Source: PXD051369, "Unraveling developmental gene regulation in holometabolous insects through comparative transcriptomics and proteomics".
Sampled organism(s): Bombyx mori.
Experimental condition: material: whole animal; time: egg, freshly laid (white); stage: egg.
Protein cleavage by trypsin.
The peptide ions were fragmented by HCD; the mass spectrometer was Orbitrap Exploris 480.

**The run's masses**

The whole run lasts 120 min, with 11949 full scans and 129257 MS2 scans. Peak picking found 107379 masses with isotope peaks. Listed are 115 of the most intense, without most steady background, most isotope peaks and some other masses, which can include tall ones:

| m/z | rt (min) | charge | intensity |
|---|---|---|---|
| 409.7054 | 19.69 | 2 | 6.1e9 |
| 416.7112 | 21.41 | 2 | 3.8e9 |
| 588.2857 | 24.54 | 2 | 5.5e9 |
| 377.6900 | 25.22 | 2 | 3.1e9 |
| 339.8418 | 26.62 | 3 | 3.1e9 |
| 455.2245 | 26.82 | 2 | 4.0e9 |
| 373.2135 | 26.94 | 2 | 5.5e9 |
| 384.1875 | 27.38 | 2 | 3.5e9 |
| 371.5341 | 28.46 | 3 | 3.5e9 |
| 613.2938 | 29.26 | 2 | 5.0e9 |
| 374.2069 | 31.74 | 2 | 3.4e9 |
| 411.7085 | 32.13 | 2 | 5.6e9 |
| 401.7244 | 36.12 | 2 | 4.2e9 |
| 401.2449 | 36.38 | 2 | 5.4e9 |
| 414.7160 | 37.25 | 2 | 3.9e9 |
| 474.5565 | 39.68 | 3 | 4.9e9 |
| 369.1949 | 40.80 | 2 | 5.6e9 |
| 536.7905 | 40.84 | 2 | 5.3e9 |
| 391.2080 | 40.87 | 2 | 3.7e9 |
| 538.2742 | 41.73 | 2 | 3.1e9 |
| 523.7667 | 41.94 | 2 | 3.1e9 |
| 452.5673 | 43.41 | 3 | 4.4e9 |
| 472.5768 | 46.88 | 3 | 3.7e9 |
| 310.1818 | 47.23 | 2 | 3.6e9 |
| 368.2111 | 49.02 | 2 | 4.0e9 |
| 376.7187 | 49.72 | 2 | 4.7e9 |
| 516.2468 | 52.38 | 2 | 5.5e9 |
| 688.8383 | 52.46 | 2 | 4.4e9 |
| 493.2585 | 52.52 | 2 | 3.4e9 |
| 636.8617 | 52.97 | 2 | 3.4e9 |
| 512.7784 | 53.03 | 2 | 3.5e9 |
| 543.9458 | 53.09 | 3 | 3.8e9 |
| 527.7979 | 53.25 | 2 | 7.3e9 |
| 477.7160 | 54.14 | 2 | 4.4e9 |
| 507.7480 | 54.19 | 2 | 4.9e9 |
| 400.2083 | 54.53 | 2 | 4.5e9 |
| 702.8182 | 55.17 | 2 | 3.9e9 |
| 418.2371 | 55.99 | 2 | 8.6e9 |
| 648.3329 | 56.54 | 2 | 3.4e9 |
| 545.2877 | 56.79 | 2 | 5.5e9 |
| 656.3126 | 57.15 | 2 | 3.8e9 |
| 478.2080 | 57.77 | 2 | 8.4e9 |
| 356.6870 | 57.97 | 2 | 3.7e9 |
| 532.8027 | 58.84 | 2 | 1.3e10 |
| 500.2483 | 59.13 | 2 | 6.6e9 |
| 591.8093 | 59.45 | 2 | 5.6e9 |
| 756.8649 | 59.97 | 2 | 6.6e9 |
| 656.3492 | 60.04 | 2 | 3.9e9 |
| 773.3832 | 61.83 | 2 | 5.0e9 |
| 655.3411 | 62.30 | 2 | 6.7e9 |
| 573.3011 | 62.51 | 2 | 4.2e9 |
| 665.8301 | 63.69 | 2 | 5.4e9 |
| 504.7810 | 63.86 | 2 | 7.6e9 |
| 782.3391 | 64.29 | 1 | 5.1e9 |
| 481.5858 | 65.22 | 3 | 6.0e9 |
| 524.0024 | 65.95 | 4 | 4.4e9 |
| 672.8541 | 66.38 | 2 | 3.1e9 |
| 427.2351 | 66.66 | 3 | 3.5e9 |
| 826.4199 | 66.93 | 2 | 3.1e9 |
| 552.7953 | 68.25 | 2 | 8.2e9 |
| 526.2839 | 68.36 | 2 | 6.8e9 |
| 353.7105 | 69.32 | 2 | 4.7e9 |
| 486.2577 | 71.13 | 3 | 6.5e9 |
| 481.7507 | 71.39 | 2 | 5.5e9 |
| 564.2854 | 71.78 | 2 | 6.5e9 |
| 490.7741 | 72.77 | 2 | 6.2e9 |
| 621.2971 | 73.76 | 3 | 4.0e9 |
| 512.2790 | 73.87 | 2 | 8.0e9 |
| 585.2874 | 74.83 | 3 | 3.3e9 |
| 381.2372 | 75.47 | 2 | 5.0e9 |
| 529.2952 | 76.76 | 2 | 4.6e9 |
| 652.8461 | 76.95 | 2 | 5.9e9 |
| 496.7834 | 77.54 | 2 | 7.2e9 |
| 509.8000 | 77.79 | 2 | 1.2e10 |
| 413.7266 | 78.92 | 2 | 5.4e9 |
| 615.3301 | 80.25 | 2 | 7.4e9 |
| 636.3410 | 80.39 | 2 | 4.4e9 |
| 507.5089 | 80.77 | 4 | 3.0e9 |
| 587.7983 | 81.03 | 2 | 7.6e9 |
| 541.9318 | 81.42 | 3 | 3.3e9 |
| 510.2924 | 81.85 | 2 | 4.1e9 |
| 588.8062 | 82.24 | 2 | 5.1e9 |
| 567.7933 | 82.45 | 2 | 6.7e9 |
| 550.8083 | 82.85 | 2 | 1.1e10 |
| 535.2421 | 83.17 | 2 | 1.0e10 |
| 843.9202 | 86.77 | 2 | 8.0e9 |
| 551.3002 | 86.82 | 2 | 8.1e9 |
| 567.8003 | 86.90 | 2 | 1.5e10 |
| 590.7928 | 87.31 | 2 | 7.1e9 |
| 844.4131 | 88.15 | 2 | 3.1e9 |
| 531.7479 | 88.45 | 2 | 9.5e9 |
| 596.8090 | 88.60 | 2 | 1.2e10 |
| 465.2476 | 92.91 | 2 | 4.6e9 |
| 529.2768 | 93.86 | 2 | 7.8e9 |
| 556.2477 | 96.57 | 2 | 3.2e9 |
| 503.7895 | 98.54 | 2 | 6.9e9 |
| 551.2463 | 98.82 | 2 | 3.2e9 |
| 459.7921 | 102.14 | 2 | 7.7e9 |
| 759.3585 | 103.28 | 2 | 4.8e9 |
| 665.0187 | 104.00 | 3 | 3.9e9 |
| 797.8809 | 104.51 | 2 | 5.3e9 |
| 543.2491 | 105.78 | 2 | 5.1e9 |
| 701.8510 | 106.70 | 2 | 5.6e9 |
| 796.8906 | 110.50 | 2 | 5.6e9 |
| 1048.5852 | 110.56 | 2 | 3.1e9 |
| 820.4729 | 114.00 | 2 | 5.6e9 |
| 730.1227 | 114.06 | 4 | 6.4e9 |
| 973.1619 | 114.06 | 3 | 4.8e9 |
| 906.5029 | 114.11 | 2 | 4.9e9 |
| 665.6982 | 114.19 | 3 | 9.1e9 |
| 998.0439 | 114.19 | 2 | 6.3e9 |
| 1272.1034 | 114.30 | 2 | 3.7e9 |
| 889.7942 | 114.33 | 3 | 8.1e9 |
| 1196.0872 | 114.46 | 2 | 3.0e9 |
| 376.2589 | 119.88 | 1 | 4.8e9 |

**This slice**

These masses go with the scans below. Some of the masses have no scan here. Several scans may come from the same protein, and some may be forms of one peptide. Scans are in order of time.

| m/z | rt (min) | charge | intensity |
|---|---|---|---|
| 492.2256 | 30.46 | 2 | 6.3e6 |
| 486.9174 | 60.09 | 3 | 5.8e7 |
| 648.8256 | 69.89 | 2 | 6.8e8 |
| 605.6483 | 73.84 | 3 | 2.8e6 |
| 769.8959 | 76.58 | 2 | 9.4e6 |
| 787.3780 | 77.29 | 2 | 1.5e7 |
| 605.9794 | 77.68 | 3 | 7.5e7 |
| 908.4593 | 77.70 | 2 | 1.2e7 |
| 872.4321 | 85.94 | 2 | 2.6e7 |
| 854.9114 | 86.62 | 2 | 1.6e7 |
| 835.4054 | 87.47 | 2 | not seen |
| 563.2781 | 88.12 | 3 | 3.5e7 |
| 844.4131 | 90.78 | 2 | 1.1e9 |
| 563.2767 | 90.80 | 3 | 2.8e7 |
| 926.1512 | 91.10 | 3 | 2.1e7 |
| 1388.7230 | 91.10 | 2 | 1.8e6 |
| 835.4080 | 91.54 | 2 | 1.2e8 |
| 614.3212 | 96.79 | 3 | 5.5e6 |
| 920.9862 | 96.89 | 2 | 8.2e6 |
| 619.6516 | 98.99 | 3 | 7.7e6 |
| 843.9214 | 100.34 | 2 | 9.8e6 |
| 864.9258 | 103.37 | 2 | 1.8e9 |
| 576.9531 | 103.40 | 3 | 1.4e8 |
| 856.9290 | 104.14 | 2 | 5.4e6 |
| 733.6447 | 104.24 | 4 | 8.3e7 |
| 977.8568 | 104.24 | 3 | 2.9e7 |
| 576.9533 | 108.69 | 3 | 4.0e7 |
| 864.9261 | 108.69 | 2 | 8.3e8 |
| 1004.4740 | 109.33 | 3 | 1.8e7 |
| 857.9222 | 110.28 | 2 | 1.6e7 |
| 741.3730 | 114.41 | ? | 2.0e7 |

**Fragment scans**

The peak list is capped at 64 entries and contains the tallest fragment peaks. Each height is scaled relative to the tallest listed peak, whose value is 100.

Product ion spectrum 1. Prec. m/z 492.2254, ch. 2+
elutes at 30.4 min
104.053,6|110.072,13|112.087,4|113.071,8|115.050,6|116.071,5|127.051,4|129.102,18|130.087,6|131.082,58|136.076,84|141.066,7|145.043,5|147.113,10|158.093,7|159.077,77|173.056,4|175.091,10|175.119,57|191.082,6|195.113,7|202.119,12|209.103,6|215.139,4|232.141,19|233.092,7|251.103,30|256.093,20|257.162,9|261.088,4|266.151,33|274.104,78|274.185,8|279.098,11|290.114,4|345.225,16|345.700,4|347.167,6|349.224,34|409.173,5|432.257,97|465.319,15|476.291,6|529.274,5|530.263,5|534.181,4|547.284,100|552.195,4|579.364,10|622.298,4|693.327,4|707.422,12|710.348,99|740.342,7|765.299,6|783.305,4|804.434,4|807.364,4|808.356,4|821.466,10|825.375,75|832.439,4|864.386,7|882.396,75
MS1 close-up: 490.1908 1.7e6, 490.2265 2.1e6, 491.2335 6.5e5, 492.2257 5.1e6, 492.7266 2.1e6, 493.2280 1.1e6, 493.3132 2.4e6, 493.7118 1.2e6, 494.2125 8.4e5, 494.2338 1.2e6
Explained peaks:
immonium R-17 112.087
a2 131.082
immonium Y 136.076
b2-18 141.066
y1-17 158.093
b2 159.077
int GD 173.056
y1 175.119
int DY-28 251.103
b3-18 256.093
y2-17 257.162
b3 274.104
y2 274.185
int DY 279.098
y3 345.225
y6-17(2+) 347.167
y4 432.257
y5-18 529.274
y5-17 530.263
b5-18 534.181
y5 547.284
b5 552.195
y6-17 693.327
y6 710.348
y7-18 807.364
y7-17 808.356
y7 825.375
y8-18 864.386
y8 882.396
Proposed peptide: TGDYDSAVR, 99%

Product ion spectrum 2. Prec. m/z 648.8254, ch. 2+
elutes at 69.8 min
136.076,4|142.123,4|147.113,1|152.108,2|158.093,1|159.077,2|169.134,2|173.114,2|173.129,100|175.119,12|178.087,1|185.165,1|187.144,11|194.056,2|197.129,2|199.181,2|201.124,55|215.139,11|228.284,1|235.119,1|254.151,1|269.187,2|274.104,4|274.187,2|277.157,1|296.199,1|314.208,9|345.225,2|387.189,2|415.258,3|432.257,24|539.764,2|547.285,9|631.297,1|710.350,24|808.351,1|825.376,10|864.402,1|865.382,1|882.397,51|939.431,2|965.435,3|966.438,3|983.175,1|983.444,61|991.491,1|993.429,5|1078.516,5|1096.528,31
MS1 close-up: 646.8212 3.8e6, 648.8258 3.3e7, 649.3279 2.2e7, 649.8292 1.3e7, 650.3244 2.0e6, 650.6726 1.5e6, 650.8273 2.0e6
Relative to scan 1, the neutral mass is about 313.20 Da heavier. Shared peaks include that scan's y1, y2, y3, y4, y5, y6, y7 and y8.
Explained peaks:
immonium Y 136.076
y1-17 158.093
int TG 159.077
a2 173.129
y1 175.119
int LT-28 187.144
int LT-18 197.129
b2 201.124
int LT 215.139
int TGD 274.104
y2 274.187
b3-18 296.199
b3 314.208
y3 345.225
int LTGD 387.189
b4 415.258
y4 432.257
y10-18(2+) 539.764
y5 547.285
y6 710.350
y7-17 808.351
y7 825.376
y8 882.397
y9-18 965.435
y9-18 iso1 966.438
y9 983.444
y10-18 1078.516
y10 1096.528
Proposed peptide: SILTGDYDSAVR, 99%

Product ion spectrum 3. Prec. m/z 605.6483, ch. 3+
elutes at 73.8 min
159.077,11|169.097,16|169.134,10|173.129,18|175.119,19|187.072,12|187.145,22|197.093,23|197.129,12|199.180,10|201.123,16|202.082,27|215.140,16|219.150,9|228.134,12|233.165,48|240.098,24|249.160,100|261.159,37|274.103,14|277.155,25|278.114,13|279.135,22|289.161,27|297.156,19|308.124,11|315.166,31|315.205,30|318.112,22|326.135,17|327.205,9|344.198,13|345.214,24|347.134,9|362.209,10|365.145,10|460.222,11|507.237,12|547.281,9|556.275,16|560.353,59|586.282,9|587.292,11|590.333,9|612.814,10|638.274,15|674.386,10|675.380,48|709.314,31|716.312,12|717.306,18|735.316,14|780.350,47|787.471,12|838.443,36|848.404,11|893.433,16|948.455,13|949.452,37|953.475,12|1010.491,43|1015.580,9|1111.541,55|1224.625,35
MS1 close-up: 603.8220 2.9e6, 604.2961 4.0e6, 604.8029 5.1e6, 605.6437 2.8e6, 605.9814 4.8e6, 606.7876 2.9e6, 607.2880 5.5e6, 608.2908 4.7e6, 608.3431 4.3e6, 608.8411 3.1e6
Explained peaks:
a2 249.160
int TGD 274.103
b2 277.155
int NSI-18 297.156
int NSI 315.166
int YNS-18 347.134
int YNS 365.145
b4-18 460.222
y10(2+) 556.275
y5 560.353
y11(2+) 612.814
y6 675.380
y7 838.443
y8 953.475
y9 1010.491
y10 1111.541
y11 1224.625
Proposed peptide: LYNSILTGDYDSAVRK, 99%

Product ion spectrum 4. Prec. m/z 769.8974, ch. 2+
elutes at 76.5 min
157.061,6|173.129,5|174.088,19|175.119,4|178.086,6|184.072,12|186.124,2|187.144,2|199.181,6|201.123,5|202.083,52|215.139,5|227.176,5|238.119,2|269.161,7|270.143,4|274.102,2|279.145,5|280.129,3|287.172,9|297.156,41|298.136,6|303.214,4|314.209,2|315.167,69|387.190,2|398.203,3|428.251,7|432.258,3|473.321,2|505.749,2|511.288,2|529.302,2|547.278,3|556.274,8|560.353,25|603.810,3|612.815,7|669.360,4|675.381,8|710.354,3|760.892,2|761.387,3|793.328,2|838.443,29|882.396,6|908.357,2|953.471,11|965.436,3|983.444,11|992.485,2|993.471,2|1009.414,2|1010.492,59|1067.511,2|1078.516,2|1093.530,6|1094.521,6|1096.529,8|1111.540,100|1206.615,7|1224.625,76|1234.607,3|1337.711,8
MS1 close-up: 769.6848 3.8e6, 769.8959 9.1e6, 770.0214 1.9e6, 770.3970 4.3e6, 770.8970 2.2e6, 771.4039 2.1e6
Relative to scan 3, the neutral mass is about 276.14 Da lighter. Recurring here: that scan's y6, y7, y8, y9, y10, y10(2+), y11 and y11(2+).
Explained peaks:
int SI-28 173.129
a2 174.088
b2-18 184.072
int LT-28 187.144
int IL-28 199.181
int SI 201.123
b2 202.083
int LT 215.139
int IL 227.176
int TGD 274.102
a3 287.172
b3-18 297.156
y2 303.214
int SIL 314.209
b3 315.167
int LTGD 387.190
b4 428.251
y4 473.321
y9(2+) 505.749
b5-18 511.288
b5 529.302
y10(2+) 556.274
y5 560.353
y11-18(2+) 603.810
y11(2+) 612.815
y12(2+) 669.360
y6 675.381
precursor-18(2+) 760.892
precursor-17(2+) 761.387
y7 838.443
y8 953.471
y9-18 992.485
y9-17 993.471
y9 1010.492
y10-18 1093.530
y10-17 1094.521
y10 1111.540
y11-18 1206.615
y11 1224.625
y12 1337.711
Proposed peptide: NSILTGDYDSAVRK, 99%

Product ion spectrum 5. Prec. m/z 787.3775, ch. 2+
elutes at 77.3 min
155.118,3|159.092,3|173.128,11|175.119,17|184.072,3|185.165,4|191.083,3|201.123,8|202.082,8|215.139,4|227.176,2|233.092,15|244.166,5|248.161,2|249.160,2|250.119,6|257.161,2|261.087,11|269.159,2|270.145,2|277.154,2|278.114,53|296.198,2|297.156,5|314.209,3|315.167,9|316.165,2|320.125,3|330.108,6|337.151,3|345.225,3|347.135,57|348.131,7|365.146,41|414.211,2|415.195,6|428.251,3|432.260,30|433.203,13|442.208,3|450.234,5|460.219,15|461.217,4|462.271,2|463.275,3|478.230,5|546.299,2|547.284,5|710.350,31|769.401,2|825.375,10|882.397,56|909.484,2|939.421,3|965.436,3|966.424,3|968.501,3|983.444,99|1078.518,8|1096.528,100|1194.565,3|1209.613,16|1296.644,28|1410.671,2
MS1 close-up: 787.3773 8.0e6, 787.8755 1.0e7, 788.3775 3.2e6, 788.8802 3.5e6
Compared with scan 2, this peptide measures about 277.10 Da heavier. Recurring here: scan 2's y3, y4, y5, y6, y7, y8, y9 and y10. Shifted by that mass: that scan's b2 to 478.230 (b4 here).
Explained peaks:
int SI-28 173.128
y1 175.119
int NS-18 184.072
int SI 201.123
int NS 202.082
int LT 215.139
int IL 227.176
a2 250.119
y2-17 257.161
b2-17 261.087
b2 278.114
int SIL-18 296.198
int NSI-18 297.156
int SIL 314.209
int NSI 315.167
a3 337.151
y3 345.225
b3-18 347.135
b3 365.146
int NSIL 428.251
y4 432.260
a4 450.234
b4-18 460.219
b4 478.230
y5 547.284
y6 710.350
y7 825.375
y8 882.397
y9-18 965.436
y9-17 966.424
y9 983.444
y10-18 1078.518
y10 1096.528
y11 1209.613
y12 1296.644
Proposed peptide: YNSILTGDYDSAVR, 99%

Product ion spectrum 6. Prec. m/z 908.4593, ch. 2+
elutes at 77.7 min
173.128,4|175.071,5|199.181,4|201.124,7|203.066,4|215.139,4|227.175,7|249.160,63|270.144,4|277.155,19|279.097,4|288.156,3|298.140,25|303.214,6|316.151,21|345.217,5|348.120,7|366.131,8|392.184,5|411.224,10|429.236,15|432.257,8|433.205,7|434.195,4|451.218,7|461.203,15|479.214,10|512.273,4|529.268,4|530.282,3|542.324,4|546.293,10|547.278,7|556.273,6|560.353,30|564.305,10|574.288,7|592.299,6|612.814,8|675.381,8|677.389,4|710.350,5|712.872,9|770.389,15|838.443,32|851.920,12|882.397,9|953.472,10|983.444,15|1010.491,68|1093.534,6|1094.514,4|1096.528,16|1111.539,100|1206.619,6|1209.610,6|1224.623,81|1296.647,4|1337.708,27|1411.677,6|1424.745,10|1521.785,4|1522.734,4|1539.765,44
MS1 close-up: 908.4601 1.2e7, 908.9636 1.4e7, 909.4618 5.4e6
Against scan 3, the neutral mass is about 0.98 Da heavier. Shared peaks include scan 3's y6, y7, y8, y9, y10, y10(2+), y11 and y11(2+).
Explained peaks:
int SI-28 173.128
int N[+0.9840]S-28 175.071
int IL-28 199.181
int SI 201.124
int N[+0.9840]S 203.066
int LT 215.139
int IL 227.175
a2 249.160
b2 277.155
int YN[+0.9840] 279.097
int N[+0.9840]SI-18 298.140
y2 303.214
int N[+0.9840]SI 316.151
int YN[+0.9840]S-18 348.120
int YN[+0.9840]S 366.131
b3 392.184
int N[+0.9840]SIL 429.236
a4 451.218
b4-18 461.203
b4 479.214
y10(2+) 556.273
y5 560.353
a5 564.305
b5-18 574.288
b5 592.299
y11(2+) 612.814
y6 675.381
y13(2+) 712.872
y14(2+) 770.389
y7 838.443
y15(2+) 851.920
y8 953.472
y9 1010.491
y10-18 1093.534
y10-17 1094.514
y10 1111.539
y11-18 1206.619
y11 1224.623
y12 1337.708
y13 1424.745
y14-17 1522.734
y14 1539.765
Proposed peptide: LYN[+0.9840]SILTGDYDSAVRK, 99%

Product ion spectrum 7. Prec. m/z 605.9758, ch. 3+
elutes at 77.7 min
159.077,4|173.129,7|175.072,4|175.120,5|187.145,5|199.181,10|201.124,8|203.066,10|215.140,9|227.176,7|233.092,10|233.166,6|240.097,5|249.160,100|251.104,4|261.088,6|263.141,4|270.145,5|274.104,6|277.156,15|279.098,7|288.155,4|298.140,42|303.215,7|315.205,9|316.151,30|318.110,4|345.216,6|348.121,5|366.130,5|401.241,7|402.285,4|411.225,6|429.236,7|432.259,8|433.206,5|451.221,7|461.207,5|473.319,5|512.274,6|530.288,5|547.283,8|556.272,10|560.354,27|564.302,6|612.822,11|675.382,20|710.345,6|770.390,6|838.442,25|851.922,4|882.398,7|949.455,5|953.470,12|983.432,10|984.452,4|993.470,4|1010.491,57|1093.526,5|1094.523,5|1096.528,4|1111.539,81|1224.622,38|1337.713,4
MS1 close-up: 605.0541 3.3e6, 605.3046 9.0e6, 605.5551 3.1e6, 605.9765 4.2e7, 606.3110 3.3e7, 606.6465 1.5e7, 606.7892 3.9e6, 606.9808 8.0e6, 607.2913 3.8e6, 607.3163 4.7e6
Same neutral mass as scan 6, in a different charge state and at about the same time. Shared peaks include scan 6's y9, y10, y10(2+), y11, y11(2+), y12, y14(2+) and y15(2+).
Explained peaks:
int TG 159.077
int SI-28 173.129
int N[+0.9840]S-28 175.072
int LT-28 187.145
int IL-28 199.181
int SI 201.124
int N[+0.9840]S 203.066
int LT 215.140
int IL 227.176
a2 249.160
int YN[+0.9840]-28 251.104
int TGD 274.104
b2 277.156
int YN[+0.9840] 279.098
int N[+0.9840]SI-18 298.140
y2 303.215
int N[+0.9840]SI 316.151
int YN[+0.9840]S-18 348.121
int YN[+0.9840]S 366.130
y3 402.285
int N[+0.9840]SIL 429.236
b4-18 461.207
y4 473.319
y10(2+) 556.272
y5 560.354
y11(2+) 612.822
y6 675.382
y14(2+) 770.390
y7 838.442
y15(2+) 851.922
y8 953.470
y9-17 993.470
y9 1010.491
y10-18 1093.526
y10-17 1094.523
y10 1111.539
y11 1224.622
y12 1337.713
Proposed peptide: LYN[+0.9840]SILTGDYDSAVRK, 98%

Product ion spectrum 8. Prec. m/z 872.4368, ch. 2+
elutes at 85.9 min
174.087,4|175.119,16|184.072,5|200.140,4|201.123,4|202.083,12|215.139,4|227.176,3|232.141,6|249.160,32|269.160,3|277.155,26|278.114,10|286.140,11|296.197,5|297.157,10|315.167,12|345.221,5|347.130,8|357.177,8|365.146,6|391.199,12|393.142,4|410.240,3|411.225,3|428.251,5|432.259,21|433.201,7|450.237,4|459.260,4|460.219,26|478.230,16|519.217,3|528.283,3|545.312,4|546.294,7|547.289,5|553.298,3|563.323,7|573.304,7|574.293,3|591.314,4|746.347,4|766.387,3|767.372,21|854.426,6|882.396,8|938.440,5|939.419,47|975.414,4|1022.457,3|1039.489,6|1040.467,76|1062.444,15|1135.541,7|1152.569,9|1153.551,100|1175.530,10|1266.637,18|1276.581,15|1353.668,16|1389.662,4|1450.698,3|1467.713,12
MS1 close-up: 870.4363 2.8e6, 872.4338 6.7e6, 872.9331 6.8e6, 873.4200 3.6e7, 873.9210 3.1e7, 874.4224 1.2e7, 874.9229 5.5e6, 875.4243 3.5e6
Explained peaks:
int NS-28 174.087
y1 175.119
int NS-18 184.072
int SI 201.123
int NS 202.083
int LT 215.139
int IL 227.176
a2 249.160
b2 277.155
int YN 278.114
int NSI-18 297.157
int NSI 315.167
int YNS 365.146
b3 391.199
int NSIL 428.251
y4 432.259
a4 450.237
b4-18 460.219
b4 478.230
a5 563.323
b5-18 573.304
b5-17 574.293
b5 591.314
y6 767.372
y7 882.396
y8 939.419
y9-18 1022.457
y9 1040.467
y10-18 1135.541
y10 1153.551
y11 1266.637
y12 1353.668
y13 1467.713
Proposed peptide: LYNSILTGDYD[+57.0215]SAVR, 30%

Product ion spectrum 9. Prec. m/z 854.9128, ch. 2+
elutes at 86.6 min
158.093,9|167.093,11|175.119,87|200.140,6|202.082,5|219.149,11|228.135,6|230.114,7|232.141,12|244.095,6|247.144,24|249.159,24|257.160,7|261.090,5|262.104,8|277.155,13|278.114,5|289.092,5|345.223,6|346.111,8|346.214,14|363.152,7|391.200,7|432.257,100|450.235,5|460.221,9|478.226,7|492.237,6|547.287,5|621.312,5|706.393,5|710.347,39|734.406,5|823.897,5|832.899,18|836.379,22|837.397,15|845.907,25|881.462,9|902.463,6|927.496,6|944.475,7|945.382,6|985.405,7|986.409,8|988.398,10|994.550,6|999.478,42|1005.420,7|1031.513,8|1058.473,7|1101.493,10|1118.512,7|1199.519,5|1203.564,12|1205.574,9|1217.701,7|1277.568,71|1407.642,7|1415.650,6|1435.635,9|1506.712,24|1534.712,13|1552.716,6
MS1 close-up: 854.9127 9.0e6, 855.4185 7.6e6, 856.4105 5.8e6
Relative to scan 3, this peptide measures about 106.11 Da lighter. The peaks in common include that scan's b2. Shifted by that mass: that scan's y10 to 1005.420 (y9 here), y11 to 1118.512 (y10 here).
Explained peaks:
y1-17 158.093
y1 175.119
int NS 202.082
a2 249.159
y2-17 257.160
b2 277.155
int YN 278.114
y3 345.223
b3 391.200
y4 432.257
a4 450.235
b4-18 460.221
b4 478.226
y5 547.287
y6 710.347
precursor-18(2+) 845.907
y9-17 988.398
b9 999.478
y9 1005.420
y10-17 1101.493
y10 1118.512
b11 1277.568
a13 1407.642
y13-17 1415.650
b13 1435.635
a14 1506.712
b14 1534.712
Proposed peptide: LYNSILTGDYDSAVR with a sodium ion in place of a proton (+21.982 Da); the site is not settled, 90%

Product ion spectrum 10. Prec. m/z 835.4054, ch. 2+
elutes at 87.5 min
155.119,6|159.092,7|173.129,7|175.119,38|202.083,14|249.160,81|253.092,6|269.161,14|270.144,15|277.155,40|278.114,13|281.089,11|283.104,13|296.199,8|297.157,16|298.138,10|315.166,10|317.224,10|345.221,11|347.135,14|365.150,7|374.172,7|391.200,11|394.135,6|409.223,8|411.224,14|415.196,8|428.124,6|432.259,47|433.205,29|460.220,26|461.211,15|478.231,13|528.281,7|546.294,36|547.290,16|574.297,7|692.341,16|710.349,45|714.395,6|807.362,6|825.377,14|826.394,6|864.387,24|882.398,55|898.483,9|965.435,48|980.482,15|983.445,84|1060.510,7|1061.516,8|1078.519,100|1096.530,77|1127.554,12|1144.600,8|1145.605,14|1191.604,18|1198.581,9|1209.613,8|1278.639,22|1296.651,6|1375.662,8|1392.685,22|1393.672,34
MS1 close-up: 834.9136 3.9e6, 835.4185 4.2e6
Compared with scan 9, the neutral mass is about 39.01 Da lighter. Recurring here: that scan's b2, y1, y4, y5 and y6.
Explained peaks:
y1 175.119
a2 249.160
b2 277.155
int N[-17.0265]SI 298.138
b3 374.172
int N[-17.0265]SIL 411.224
y4 432.259
y5 547.290
y6-18 692.341
y6 710.349
y7-18 807.362
y7 825.377
y8-18 864.387
y8 882.398
y9-18 965.435
y9 983.445
y10-18 1078.519
y10 1096.530
y11-18 1191.604
y11 1209.613
y12-18 1278.639
y12 1296.651
y13-18 1375.662
y13 1393.672
Proposed peptide: LYN[-17.0265]SILTGDYDSAVR, 70%

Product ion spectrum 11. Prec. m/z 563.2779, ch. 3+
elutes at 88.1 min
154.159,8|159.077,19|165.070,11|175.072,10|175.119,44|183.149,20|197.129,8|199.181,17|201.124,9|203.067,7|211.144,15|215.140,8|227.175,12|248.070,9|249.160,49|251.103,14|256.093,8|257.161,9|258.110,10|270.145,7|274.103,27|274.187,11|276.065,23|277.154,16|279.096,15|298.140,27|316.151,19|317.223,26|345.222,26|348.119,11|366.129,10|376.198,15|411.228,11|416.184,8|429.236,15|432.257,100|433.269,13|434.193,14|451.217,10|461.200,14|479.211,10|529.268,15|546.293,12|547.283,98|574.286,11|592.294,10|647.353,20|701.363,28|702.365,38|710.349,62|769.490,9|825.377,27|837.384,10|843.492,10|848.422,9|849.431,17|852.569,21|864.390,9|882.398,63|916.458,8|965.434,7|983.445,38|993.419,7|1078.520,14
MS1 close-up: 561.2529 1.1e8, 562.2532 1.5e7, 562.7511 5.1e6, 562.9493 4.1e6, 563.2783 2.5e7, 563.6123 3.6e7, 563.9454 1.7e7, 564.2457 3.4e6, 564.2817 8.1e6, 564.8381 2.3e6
Compared with scan 6, the neutral mass is about 128.09 Da lighter. The peaks in common include that scan's b2, b4 and b5. Shifted by that mass: that scan's y2 to 175.119 (y1 here), y5 to 432.257 (y4 here), y6 to 547.283 (y5 here), y7 to 710.349 (y6 here), y8 to 825.377 (y7 here).
Explained peaks:
int TG 159.077
int N[+0.9840]S-28 175.072
y1 175.119
int LT-18 197.129
int IL-28 199.181
int SI 201.124
int N[+0.9840]S 203.067
int LT 215.140
int IL 227.175
a2 249.160
int YN[+0.9840]-28 251.103
int TGD-18 256.093
y2-17 257.161
int TGD 274.103
y2 274.187
b2 277.154
int YN[+0.9840] 279.096
int N[+0.9840]SI-18 298.140
int N[+0.9840]SI 316.151
y3 345.222
int YN[+0.9840]S-18 348.119
int YN[+0.9840]S 366.129
int N[+0.9840]SIL 429.236
y4 432.257
a4 451.217
b4-18 461.200
b4 479.211
y5-18 529.268
y5 547.283
b5-18 574.286
b5 592.294
y6 710.349
y7 825.377
y8-18 864.390
y8 882.398
y9-18 965.434
y9 983.445
y10-18 1078.520
Proposed peptide: LYN[+0.9840]SILTGDYDSAVR, 98%

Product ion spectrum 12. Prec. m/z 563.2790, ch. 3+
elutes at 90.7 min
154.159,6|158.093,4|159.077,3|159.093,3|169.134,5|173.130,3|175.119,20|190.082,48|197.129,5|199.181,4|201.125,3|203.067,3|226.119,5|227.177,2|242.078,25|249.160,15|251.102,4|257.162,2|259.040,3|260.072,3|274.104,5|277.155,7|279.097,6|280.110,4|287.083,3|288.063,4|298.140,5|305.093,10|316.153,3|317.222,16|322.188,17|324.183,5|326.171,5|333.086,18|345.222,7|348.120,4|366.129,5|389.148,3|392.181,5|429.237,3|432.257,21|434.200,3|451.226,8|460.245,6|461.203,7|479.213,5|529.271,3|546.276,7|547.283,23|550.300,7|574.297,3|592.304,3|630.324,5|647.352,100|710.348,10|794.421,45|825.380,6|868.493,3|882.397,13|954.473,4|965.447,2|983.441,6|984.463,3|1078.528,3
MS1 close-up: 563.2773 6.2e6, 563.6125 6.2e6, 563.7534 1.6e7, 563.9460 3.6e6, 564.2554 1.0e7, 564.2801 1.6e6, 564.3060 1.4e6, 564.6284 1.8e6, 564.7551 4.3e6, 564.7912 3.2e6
Same precursor as scan 11, but 3 min later. Shared peaks include scan 11's y1, y3, y4, y5, y6, y7, y8 and y9.
Explained peaks:
y1-17 158.093
y1 175.119
a2 249.160
y2-17 257.162
int TGD 274.104
b2 277.155
int N[+0.9840]SI-18 298.140
int N[+0.9840]SI 316.153
y3 345.222
int YN[+0.9840]S-18 348.120
int YN[+0.9840]S 366.129
b3 392.181
int N[+0.9840]SIL 429.237
y4 432.257
b4-18 461.203
b4 479.213
y5-18 529.271
y5 547.283
b5 592.304
y6 710.348
y7 825.380
y8 882.397
y9 983.441
y10-18 1078.528
Proposed peptide: LYN[+0.9840]SILTGDYDSAVR, 99%

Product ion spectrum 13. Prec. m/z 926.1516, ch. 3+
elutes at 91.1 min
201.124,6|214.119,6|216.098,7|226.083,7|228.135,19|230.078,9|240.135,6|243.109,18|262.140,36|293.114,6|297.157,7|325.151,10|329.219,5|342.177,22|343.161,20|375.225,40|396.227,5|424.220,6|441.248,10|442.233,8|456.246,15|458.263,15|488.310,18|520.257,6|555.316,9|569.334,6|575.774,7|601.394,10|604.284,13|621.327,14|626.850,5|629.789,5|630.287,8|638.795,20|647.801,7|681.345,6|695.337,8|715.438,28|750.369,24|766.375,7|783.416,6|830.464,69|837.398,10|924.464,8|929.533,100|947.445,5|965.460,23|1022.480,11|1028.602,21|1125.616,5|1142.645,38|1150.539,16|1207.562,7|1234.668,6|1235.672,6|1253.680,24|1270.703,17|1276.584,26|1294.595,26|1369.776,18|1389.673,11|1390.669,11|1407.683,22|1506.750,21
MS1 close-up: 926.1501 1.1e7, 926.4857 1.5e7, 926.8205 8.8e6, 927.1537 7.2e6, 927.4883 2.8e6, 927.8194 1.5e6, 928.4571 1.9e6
Explained peaks:
int SL 201.124
int NV 214.119
int SQ 216.098
int VQ 228.135
int N[+0.9840]N 230.078
int QN 243.109
y2 262.140
int EY 293.114
b3 329.219
int VQN 342.177
int N[+0.9840]NL 343.161
y3 375.225
int VQNV 441.248
int VN[+0.9840]NL 442.233
int N[+0.9840]NLI 456.246
b4 458.263
y4 488.310
b10(2+) 575.774
y5 601.394
b11(2+) 604.284
b5 621.327
y11-18(2+) 626.850
b12-18(2+) 638.795
b12(2+) 647.801
b13-18(2+) 695.337
y6 715.438
b6 750.369
y7 830.464
b7 837.398
b17(2+) 924.464
y8 929.533
b8-18 947.445
b8 965.460
b9 1022.480
y9 1028.602
y10-17 1125.616
y10 1142.645
b10 1150.539
b11 1207.562
y11-17 1253.680
y11 1270.703
b12-18 1276.584
b12 1294.595
y12 1369.776
b13-18 1389.673
b13-18 iso1 1390.669
b13 1407.683
b14 1506.750
Proposed peptide: KSLEYESQGQGSIVQNVVN[+0.9840]NLIIDK, 95%

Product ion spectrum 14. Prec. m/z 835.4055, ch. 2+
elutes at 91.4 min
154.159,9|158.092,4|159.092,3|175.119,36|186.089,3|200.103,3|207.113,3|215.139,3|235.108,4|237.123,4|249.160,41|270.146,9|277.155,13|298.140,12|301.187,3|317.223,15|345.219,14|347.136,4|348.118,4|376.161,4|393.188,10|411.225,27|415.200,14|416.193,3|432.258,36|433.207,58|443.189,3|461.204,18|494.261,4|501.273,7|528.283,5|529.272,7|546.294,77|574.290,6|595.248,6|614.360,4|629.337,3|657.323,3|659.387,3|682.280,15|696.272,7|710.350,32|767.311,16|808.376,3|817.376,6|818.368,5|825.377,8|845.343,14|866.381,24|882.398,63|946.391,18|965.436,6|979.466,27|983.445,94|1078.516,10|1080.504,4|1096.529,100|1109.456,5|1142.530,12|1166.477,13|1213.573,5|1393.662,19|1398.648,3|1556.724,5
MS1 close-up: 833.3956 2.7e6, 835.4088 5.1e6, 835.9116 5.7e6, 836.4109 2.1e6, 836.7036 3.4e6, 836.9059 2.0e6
Relative to scan 11, the neutral mass is about 18.02 Da lighter. The peaks in common include scan 11's b2, y1, y4, y6, y7, y8 and y9. Shifted by that mass: that scan's b4 to 461.204, b5 to 574.290.
Explained peaks:
y1-17 158.092
y1 175.119
int LT 215.139
a2 249.160
b2 277.155
int N[-17.0265]SI 298.140
int YN[-17.0265]S 348.118
int N[-17.0265]SIL 411.225
y4 432.258
a4 433.207
b4-18 443.189
b4 461.204
y5-18 529.272
a5 546.294
b5 574.290
y6 710.350
y7 825.377
y8 882.398
y9-18 965.436
y9 983.445
y10-18 1078.516
y10 1096.529
y13 1393.662
y14 1556.724
Proposed peptide: LYN[-17.0265]SILTGDYDSAVR, 75%

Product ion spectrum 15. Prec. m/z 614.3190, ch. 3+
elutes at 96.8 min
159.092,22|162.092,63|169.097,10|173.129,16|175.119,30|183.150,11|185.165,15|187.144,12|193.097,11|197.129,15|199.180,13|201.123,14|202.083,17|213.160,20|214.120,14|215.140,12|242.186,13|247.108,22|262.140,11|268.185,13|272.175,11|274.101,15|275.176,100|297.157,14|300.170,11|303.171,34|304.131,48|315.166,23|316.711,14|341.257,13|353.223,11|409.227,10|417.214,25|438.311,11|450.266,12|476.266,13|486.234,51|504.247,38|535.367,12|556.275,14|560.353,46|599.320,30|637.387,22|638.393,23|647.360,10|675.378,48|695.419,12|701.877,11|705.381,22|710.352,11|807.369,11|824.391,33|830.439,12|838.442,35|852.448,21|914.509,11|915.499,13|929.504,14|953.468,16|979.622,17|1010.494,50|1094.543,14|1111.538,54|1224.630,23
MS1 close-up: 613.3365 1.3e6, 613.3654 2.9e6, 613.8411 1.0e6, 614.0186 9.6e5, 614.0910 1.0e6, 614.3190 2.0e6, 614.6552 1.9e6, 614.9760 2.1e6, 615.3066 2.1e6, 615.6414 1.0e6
Against scan 3, this peptide measures about 26.01 Da heavier. The peaks in common include that scan's y5, y6, y7, y8, y9, y10, y10(2+) and y11. Moved by the same mass: that scan's b2 to 303.171.
Explained peaks:
int SI-28 173.129
int LT-28 187.144
int LT-18 197.129
int SI 201.123
int NS 202.083
int LT 215.140
int TGD 274.101
a2 275.176
int NSI-18 297.157
b2 303.171
int NSI 315.166
b3 417.214
b4-18 486.234
b4 504.247
y10(2+) 556.275
y5 560.353
b5-18 599.320
y6 675.378
y7 838.442
y8 953.468
y9 1010.494
y10 1111.538
y11 1224.630
Proposed peptide: [+26.0157]-LYNSILTGDYDSAVRK, 90%

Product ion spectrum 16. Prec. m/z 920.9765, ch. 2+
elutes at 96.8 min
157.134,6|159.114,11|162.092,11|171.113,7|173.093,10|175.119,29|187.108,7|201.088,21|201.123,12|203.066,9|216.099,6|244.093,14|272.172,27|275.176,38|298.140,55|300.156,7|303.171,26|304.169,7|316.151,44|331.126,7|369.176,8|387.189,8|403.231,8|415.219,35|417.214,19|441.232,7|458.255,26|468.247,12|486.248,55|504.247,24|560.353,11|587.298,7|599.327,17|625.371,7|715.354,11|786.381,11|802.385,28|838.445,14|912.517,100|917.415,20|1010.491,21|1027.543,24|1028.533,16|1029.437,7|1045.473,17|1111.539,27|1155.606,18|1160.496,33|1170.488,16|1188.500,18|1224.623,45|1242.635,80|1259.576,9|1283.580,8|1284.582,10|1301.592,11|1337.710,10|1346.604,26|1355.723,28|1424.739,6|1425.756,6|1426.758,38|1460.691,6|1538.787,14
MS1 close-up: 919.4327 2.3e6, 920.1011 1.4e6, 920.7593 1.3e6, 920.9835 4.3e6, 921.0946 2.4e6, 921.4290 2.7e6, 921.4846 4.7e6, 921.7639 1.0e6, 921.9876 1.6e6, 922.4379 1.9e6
The same neutral mass as scan 15, in a different charge state and at about the same time. Shared peaks include that scan's b2, b3, b4, y5, y7, y9, y10 and y11.
Explained peaks:
a2 275.176
b2 303.171
int LTGD 387.189
b3 417.214
b4 504.247
y5 560.353
b5-18 599.327
y7 838.445
y9 1010.491
y10 1111.539
y11 1224.623
y12 1337.710
y13 1424.739
y14 1538.787
Proposed peptide: [+26.0157]-LYNSILTGDYDSAVRK, 80%

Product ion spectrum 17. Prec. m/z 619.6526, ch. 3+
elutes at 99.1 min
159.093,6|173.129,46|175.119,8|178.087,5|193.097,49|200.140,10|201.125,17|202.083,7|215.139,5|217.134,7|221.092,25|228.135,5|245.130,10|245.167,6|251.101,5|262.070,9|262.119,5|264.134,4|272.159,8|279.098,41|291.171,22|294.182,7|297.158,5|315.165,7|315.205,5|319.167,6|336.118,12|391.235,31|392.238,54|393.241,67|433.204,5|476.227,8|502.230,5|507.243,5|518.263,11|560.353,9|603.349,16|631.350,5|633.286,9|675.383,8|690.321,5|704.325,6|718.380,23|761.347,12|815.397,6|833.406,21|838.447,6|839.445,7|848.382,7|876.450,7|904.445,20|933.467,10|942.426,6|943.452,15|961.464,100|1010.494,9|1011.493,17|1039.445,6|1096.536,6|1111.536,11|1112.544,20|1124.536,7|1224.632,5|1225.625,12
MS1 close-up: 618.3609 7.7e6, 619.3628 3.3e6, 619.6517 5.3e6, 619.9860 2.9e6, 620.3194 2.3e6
Explained peaks:
a2 291.171
b2 319.167
b4-18 502.230
y5 560.353
y6 675.383
y7 838.447
y9 1010.494
y10 1111.536
y11 1224.632
Proposed peptide: [+42.0106]-LYNSILTGDYDSAVRK, 35%

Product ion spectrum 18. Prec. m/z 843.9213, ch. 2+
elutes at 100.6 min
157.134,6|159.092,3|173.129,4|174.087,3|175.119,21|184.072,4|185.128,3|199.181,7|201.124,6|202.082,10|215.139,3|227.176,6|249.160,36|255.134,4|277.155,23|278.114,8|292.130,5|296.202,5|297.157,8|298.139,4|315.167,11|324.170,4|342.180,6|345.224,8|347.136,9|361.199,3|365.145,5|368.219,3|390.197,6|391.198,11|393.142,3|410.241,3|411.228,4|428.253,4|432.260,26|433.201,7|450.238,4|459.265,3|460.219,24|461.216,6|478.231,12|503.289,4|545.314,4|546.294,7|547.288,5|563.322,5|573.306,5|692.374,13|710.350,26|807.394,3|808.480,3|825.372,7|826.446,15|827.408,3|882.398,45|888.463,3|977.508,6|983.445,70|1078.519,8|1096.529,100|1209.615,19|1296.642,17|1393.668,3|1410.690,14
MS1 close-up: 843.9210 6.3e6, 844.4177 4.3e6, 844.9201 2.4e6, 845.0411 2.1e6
Against scan 11, this peptide measures about 0.98 Da lighter. The peaks in common include scan 11's y1, y3, y4, y5, y6, y7, y8 and y9. Moved by the same mass: scan 11's b4 to 478.231.
Explained peaks:
int SI-28 173.129
int NS-28 174.087
y1 175.119
int NS-18 184.072
int IL-28 199.181
int SI 201.124
int NS 202.082
int LT 215.139
int IL 227.176
a2 249.160
b2 277.155
int YN 278.114
int NSI-18 297.157
int NSI 315.167
y3 345.224
int YNS-18 347.136
int YNS 365.145
b3 391.198
int NSIL 428.253
y4 432.260
a4 450.238
b4-18 460.219
b4 478.231
y5 547.288
b5-18 573.306
y6 710.350
y7 825.372
y8 882.398
y9 983.445
y10-18 1078.519
y10 1096.529
y11 1209.615
y12 1296.642
y13-17 1393.668
y13 1410.690
Proposed peptide: LYNSILTGDYDSAVR, 99%

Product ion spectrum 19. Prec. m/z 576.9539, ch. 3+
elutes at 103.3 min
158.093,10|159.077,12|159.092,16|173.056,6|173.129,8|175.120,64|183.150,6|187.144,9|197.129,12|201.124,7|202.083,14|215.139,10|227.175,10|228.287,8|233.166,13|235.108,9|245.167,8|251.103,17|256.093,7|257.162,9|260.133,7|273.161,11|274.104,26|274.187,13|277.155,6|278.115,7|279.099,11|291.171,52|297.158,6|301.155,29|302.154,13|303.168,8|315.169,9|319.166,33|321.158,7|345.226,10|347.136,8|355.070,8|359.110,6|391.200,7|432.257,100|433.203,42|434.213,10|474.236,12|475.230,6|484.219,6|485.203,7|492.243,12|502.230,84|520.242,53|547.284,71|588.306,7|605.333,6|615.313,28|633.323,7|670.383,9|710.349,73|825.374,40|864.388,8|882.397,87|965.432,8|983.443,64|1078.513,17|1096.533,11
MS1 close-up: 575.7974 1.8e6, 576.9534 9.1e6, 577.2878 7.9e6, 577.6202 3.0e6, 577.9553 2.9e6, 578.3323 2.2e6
Relative to scan 18, the neutral mass is about 42.01 Da heavier. Shared peaks include scan 18's y3, y4, y5, y6, y7, y8, y9 and y10. Moved by the same mass: that scan's b2 to 319.166, b4 to 520.242.
Explained peaks:
y1-17 158.093
int TG 159.077
int GD 173.056
int SI-28 173.129
y1 175.120
int LT-28 187.144
int LT-18 197.129
int SI 201.124
int NS 202.083
int LT 215.139
int IL 227.175
int DY-28 251.103
int TGD-18 256.093
y2-17 257.162
int TGD 274.104
y2 274.187
int YN 278.115
int DY 279.099
a2 291.171
int NSI-18 297.158
b2-18 301.155
int NSI 315.169
b2 319.166
y3 345.226
y4 432.257
a4 492.243
b4-18 502.230
b4 520.242
y5 547.284
a5 605.333
b5-18 615.313
b5 633.323
y6 710.349
y7 825.374
y8-18 864.388
y8 882.397
y9-18 965.432
y9 983.443
y10-18 1078.513
y10 1096.533
Proposed peptide: [+42.0106]-LYNSILTGDYDSAVR, 90%

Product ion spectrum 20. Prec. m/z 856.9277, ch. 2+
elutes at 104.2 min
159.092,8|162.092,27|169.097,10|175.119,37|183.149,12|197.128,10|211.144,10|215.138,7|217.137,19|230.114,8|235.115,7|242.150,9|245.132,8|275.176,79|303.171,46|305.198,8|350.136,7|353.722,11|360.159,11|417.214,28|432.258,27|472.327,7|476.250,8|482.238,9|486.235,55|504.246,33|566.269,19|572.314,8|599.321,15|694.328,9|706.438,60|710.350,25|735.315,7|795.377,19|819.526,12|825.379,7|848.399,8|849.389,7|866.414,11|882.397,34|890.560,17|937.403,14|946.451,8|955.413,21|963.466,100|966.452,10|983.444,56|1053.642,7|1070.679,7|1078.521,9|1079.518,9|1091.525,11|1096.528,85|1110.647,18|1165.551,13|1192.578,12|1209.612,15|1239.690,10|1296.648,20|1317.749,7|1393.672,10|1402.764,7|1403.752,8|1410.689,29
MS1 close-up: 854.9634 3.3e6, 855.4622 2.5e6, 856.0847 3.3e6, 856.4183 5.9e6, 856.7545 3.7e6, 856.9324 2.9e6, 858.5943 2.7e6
Relative to scan 18, the neutral mass is about 26.01 Da heavier. The peaks in common include scan 18's y6, y7, y8, y9, y10, y11, y12 and y13. Shifted by that mass: scan 18's b2 to 303.171, b3 to 417.214, b4 to 504.246.
Explained peaks:
y1 175.119
int LT-18 197.128
int LT 215.138
a2 275.176
b2 303.171
b3 417.214
y4 432.258
a4 476.250
b4-18 486.235
b4 504.246
b5-18 599.321
y6 710.350
y7 825.379
y8 882.397
y9 983.444
y10-18 1078.521
y10-18 iso1 1079.518
y10 1096.528
y11-17 1192.578
y11 1209.612
y12 1296.648
y13-17 1393.672
y13 1410.689
Proposed peptide: [+26.0157]-LYNSILTGDYDSAVR, 85%

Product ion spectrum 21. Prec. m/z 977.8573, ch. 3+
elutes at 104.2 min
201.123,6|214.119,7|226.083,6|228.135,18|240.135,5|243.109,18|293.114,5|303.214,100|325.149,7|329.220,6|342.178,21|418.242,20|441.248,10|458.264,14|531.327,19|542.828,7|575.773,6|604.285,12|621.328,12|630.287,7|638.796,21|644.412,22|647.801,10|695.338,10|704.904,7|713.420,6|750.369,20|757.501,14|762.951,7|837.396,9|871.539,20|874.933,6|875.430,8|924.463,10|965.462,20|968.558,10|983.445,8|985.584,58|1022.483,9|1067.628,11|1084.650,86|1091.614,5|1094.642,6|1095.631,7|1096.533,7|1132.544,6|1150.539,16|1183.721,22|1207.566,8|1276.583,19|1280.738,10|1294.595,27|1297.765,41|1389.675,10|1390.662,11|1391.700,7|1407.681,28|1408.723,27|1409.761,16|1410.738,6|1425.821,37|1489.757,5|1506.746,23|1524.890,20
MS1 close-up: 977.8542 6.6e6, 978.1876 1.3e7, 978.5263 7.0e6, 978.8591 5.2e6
Relative to scan 13, this peptide measures about 155.12 Da heavier. Recurring here: that scan's b10(2+), b11, b11(2+), b12, b12(2+), b13, b14 and b17(2+). Shifted by that mass: scan 13's y7 to 985.584 (y8 here), y8 to 1084.650 (y9 here), y9 to 1183.721 (y10 here), y10 to 1297.765 (y11 here), y11 to 1425.821 (y12 here).
Explained peaks:
int SL 201.123
int NV 214.119
int VQ 228.135
int QN 243.109
int EY 293.114
y2 303.214
b3 329.220
int VQN 342.178
y3 418.242
int VQNV 441.248
b4 458.264
y4 531.327
y9(2+) 542.828
b10(2+) 575.773
b11(2+) 604.285
b5 621.328
b12-18(2+) 638.796
y5 644.412
b12(2+) 647.801
b13-18(2+) 695.338
y12-17(2+) 704.904
y12(2+) 713.420
b6 750.369
y6 757.501
y13(2+) 762.951
b7 837.396
y7 871.539
b16(2+) 874.933
b16(2+) iso1 875.430
b17(2+) 924.463
b8 965.462
y8-17 968.558
y8 985.584
b9 1022.483
y9-17 1067.628
y9 1084.650
y20(2+) 1091.614
b10 1150.539
y10 1183.721
b11 1207.566
b12-18 1276.583
y11-17 1280.738
b12 1294.595
y11 1297.765
b13-18 1389.675
b13-17 1390.662
b13 1407.681
y12 1425.821
b14 1506.746
y13 1524.890
Proposed peptide: KSLEYESQGQGSIVQNVVNNLIIDKR, 99%

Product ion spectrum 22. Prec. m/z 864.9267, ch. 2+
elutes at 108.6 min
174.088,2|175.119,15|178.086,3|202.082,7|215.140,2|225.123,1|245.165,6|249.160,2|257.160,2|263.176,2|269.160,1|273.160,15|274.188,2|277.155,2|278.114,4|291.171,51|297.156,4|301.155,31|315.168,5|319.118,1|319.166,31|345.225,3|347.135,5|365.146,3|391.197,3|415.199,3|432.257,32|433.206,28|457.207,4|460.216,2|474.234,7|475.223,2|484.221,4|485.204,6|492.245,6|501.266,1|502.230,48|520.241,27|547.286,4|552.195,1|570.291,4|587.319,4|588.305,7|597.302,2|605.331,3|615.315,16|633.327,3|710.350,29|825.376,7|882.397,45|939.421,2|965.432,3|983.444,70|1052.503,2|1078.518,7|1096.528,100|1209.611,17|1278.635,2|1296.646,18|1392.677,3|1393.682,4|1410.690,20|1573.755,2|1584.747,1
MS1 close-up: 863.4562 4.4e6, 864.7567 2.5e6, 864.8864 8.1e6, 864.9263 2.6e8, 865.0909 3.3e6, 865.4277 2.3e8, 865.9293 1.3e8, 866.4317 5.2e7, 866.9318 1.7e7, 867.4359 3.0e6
The same neutral mass as scan 19, in a different charge state, but 5 min later. The peaks in common include that scan's y3, y4, y5, y6, y7, y8, y9 and y10.
Explained peaks:
int NS-28 174.088
y1 175.119
int NS 202.082
int LT 215.140
y2-17 257.160
y2 274.188
int YN 278.114
a2 291.171
int NSI-18 297.156
b2-18 301.155
int NSI 315.168
b2 319.166
y3 345.225
int YNS-18 347.135
int YNS 365.146
b3-18 415.199
y4 432.257
b3 433.206
a4 492.245
b4-18 502.230
b4 520.241
y5 547.286
a5 605.331
b5-18 615.315
b5 633.327
y6 710.350
y7 825.376
y8 882.397
y9-18 965.432
y9 983.444
y10-18 1078.518
y10 1096.528
y11 1209.611
y12-18 1278.635
y12 1296.646
y13-18 1392.677
y13-18 iso1 1393.682
y13 1410.690
y14 1573.755
Proposed peptide: [+42.0106]-LYNSILTGDYDSAVR, 85%

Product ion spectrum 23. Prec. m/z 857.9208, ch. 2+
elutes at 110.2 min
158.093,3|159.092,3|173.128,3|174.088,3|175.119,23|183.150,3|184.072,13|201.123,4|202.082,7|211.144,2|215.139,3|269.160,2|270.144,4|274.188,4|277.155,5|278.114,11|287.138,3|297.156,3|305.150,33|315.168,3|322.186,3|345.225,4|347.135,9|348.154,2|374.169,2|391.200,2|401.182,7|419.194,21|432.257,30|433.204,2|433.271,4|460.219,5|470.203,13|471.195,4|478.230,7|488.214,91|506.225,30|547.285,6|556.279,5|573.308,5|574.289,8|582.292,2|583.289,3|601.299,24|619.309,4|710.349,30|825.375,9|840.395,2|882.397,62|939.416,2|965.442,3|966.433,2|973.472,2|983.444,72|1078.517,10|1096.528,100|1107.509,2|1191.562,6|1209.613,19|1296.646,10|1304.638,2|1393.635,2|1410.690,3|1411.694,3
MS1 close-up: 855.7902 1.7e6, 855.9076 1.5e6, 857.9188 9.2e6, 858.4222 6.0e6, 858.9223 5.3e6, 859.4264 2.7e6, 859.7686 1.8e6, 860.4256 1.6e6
Against scan 18, this peptide measures about 28.00 Da heavier. The peaks in common include scan 18's y6, y7, y8, y9, y10, y11, y12 and y13. Shifted by that mass: that scan's b2 to 305.150, b3 to 419.194, b4 to 506.225.
Explained peaks:
y1-17 158.093
int SI-28 173.128
int NS-28 174.088
y1 175.119
int NS-18 184.072
int SI 201.123
int NS 202.082
int LT 215.139
y2 274.188
a2 277.155
int YN 278.114
b2-18 287.138
int NSI-18 297.156
b2 305.150
int NSI 315.168
y3 345.225
a3 391.200
b3-18 401.182
b3 419.194
y4 432.257
a4 478.230
b4-18 488.214
b4 506.225
y5 547.285
b5-18 601.299
b5 619.309
y6 710.349
y7 825.375
y8 882.397
y9-18 965.442
y9 983.444
y10-18 1078.517
y10 1096.528
y11 1209.613
y12 1296.646
y13 1410.690
y13 iso1 1411.694
Proposed peptide: [+27.9949]-LYNSILTGDYDSAVR, 85%

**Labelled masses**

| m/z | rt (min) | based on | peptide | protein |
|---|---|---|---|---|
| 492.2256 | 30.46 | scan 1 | TGDYDSAVR | Low molecular mass lipoprotein PBMHP-12 (P09335) (or a close relative) |
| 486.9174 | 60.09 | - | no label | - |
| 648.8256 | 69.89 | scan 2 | SILTGDYDSAVR | Low molecular mass lipoprotein PBMHP-12 (P09335) (or a close relative) |
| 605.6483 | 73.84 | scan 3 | LYNSILTGDYDSAVRK | Low molecular mass lipoprotein PBMHP-12 (P09335) |
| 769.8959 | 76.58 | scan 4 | NSILTGDYDSAVRK | Low molecular mass lipoprotein PBMHP-12 (P09335) |
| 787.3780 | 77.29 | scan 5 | YNSILTGDYDSAVR | Low molecular mass lipoprotein PBMHP-12 (P09335) (or a close relative) |
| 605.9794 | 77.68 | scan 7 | LYN[+0.9840]SILTGDYDSAVRK | Low molecular mass lipoprotein PBMHP-12 (P09335) |
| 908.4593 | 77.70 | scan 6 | LYN[+0.9840]SILTGDYDSAVRK | Low molecular mass lipoprotein PBMHP-12 (P09335) |
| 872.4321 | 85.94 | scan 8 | LYNSILTGDYD[+57.0215]SAVR (only a guess) | Low molecular mass lipoprotein PBMHP-12 (P09335) (or a close relative), if the peptide is right |
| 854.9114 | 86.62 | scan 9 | LYNSILTGDYDSAVR and a sodium ion in place of a proton (+21.982 Da), position not fixed by the fragments | Low molecular mass lipoprotein PBMHP-12 (P09335) (or a close relative) |
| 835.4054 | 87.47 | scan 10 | LYN[-17.0265]SILTGDYDSAVR (uncertain) | Low molecular mass lipoprotein PBMHP-12 (P09335) (or a close relative), if the peptide is right |
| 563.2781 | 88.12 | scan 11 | LYN[+0.9840]SILTGDYDSAVR | Low molecular mass lipoprotein PBMHP-12 (P09335) (or a close relative) |
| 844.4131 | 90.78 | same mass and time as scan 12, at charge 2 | LYN[+0.9840]SILTGDYDSAVR | Low molecular mass lipoprotein PBMHP-12 (P09335) (or a close relative) |
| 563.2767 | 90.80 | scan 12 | LYN[+0.9840]SILTGDYDSAVR | Low molecular mass lipoprotein PBMHP-12 (P09335) (or a close relative) |
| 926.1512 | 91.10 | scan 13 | KSLEYESQGQGSIVQNVVN[+0.9840]NLIIDK | Low molecular mass lipoprotein PBMHP-12 (P09335) |
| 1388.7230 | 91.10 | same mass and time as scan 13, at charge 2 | KSLEYESQGQGSIVQNVVN[+0.9840]NLIIDK | Low molecular mass lipoprotein PBMHP-12 (P09335) |
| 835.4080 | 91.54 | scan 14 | LYN[-17.0265]SILTGDYDSAVR (uncertain) | Low molecular mass lipoprotein PBMHP-12 (P09335) (or a close relative), if the peptide is right |
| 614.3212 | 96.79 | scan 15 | [+26.0157]-LYNSILTGDYDSAVRK | Low molecular mass lipoprotein PBMHP-12 (P09335) |
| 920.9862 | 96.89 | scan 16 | [+26.0157]-LYNSILTGDYDSAVRK (uncertain) | Low molecular mass lipoprotein PBMHP-12 (P09335), if the peptide is right |
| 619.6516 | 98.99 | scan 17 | [+42.0106]-LYNSILTGDYDSAVRK (only a guess) | Low molecular mass lipoprotein PBMHP-12 (P09335), if the peptide is right |
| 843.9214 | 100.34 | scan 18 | LYNSILTGDYDSAVR | Low molecular mass lipoprotein PBMHP-12 (P09335) (or a close relative) |
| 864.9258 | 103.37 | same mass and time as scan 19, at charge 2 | [+42.0106]-LYNSILTGDYDSAVR | Low molecular mass lipoprotein PBMHP-12 (P09335) (or a close relative) |
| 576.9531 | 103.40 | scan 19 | [+42.0106]-LYNSILTGDYDSAVR | Low molecular mass lipoprotein PBMHP-12 (P09335) (or a close relative) |
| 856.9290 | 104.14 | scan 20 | [+26.0157]-LYNSILTGDYDSAVR | Low molecular mass lipoprotein PBMHP-12 (P09335) (or a close relative) |
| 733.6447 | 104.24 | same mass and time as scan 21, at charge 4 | KSLEYESQGQGSIVQNVVNNLIIDKR | Low molecular mass lipoprotein PBMHP-12 (P09335) |
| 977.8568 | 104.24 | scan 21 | KSLEYESQGQGSIVQNVVNNLIIDKR | Low molecular mass lipoprotein PBMHP-12 (P09335) |
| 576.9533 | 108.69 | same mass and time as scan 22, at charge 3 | [+42.0106]-LYNSILTGDYDSAVR | Low molecular mass lipoprotein PBMHP-12 (P09335) (or a close relative) |
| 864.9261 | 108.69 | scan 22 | [+42.0106]-LYNSILTGDYDSAVR | Low molecular mass lipoprotein PBMHP-12 (P09335) (or a close relative) |
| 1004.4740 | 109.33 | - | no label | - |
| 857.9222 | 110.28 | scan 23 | [+27.9949]-LYNSILTGDYDSAVR | Low molecular mass lipoprotein PBMHP-12 (P09335) (or a close relative) |
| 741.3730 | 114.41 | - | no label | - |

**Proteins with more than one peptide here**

- Scans 1, 2, 3, 4, 5, 6, 7, 9, 11, 12, 13, 15, 18, 19, 20, 21, 22 and 23: 8 peptides of Low molecular mass lipoprotein PBMHP-12 (P09335). These scans cover residues 37-77 of its 264 residues. 4 of the peptides could also come from a close relative. Scans 8, 10, 14, 16 and 17 may belong here too.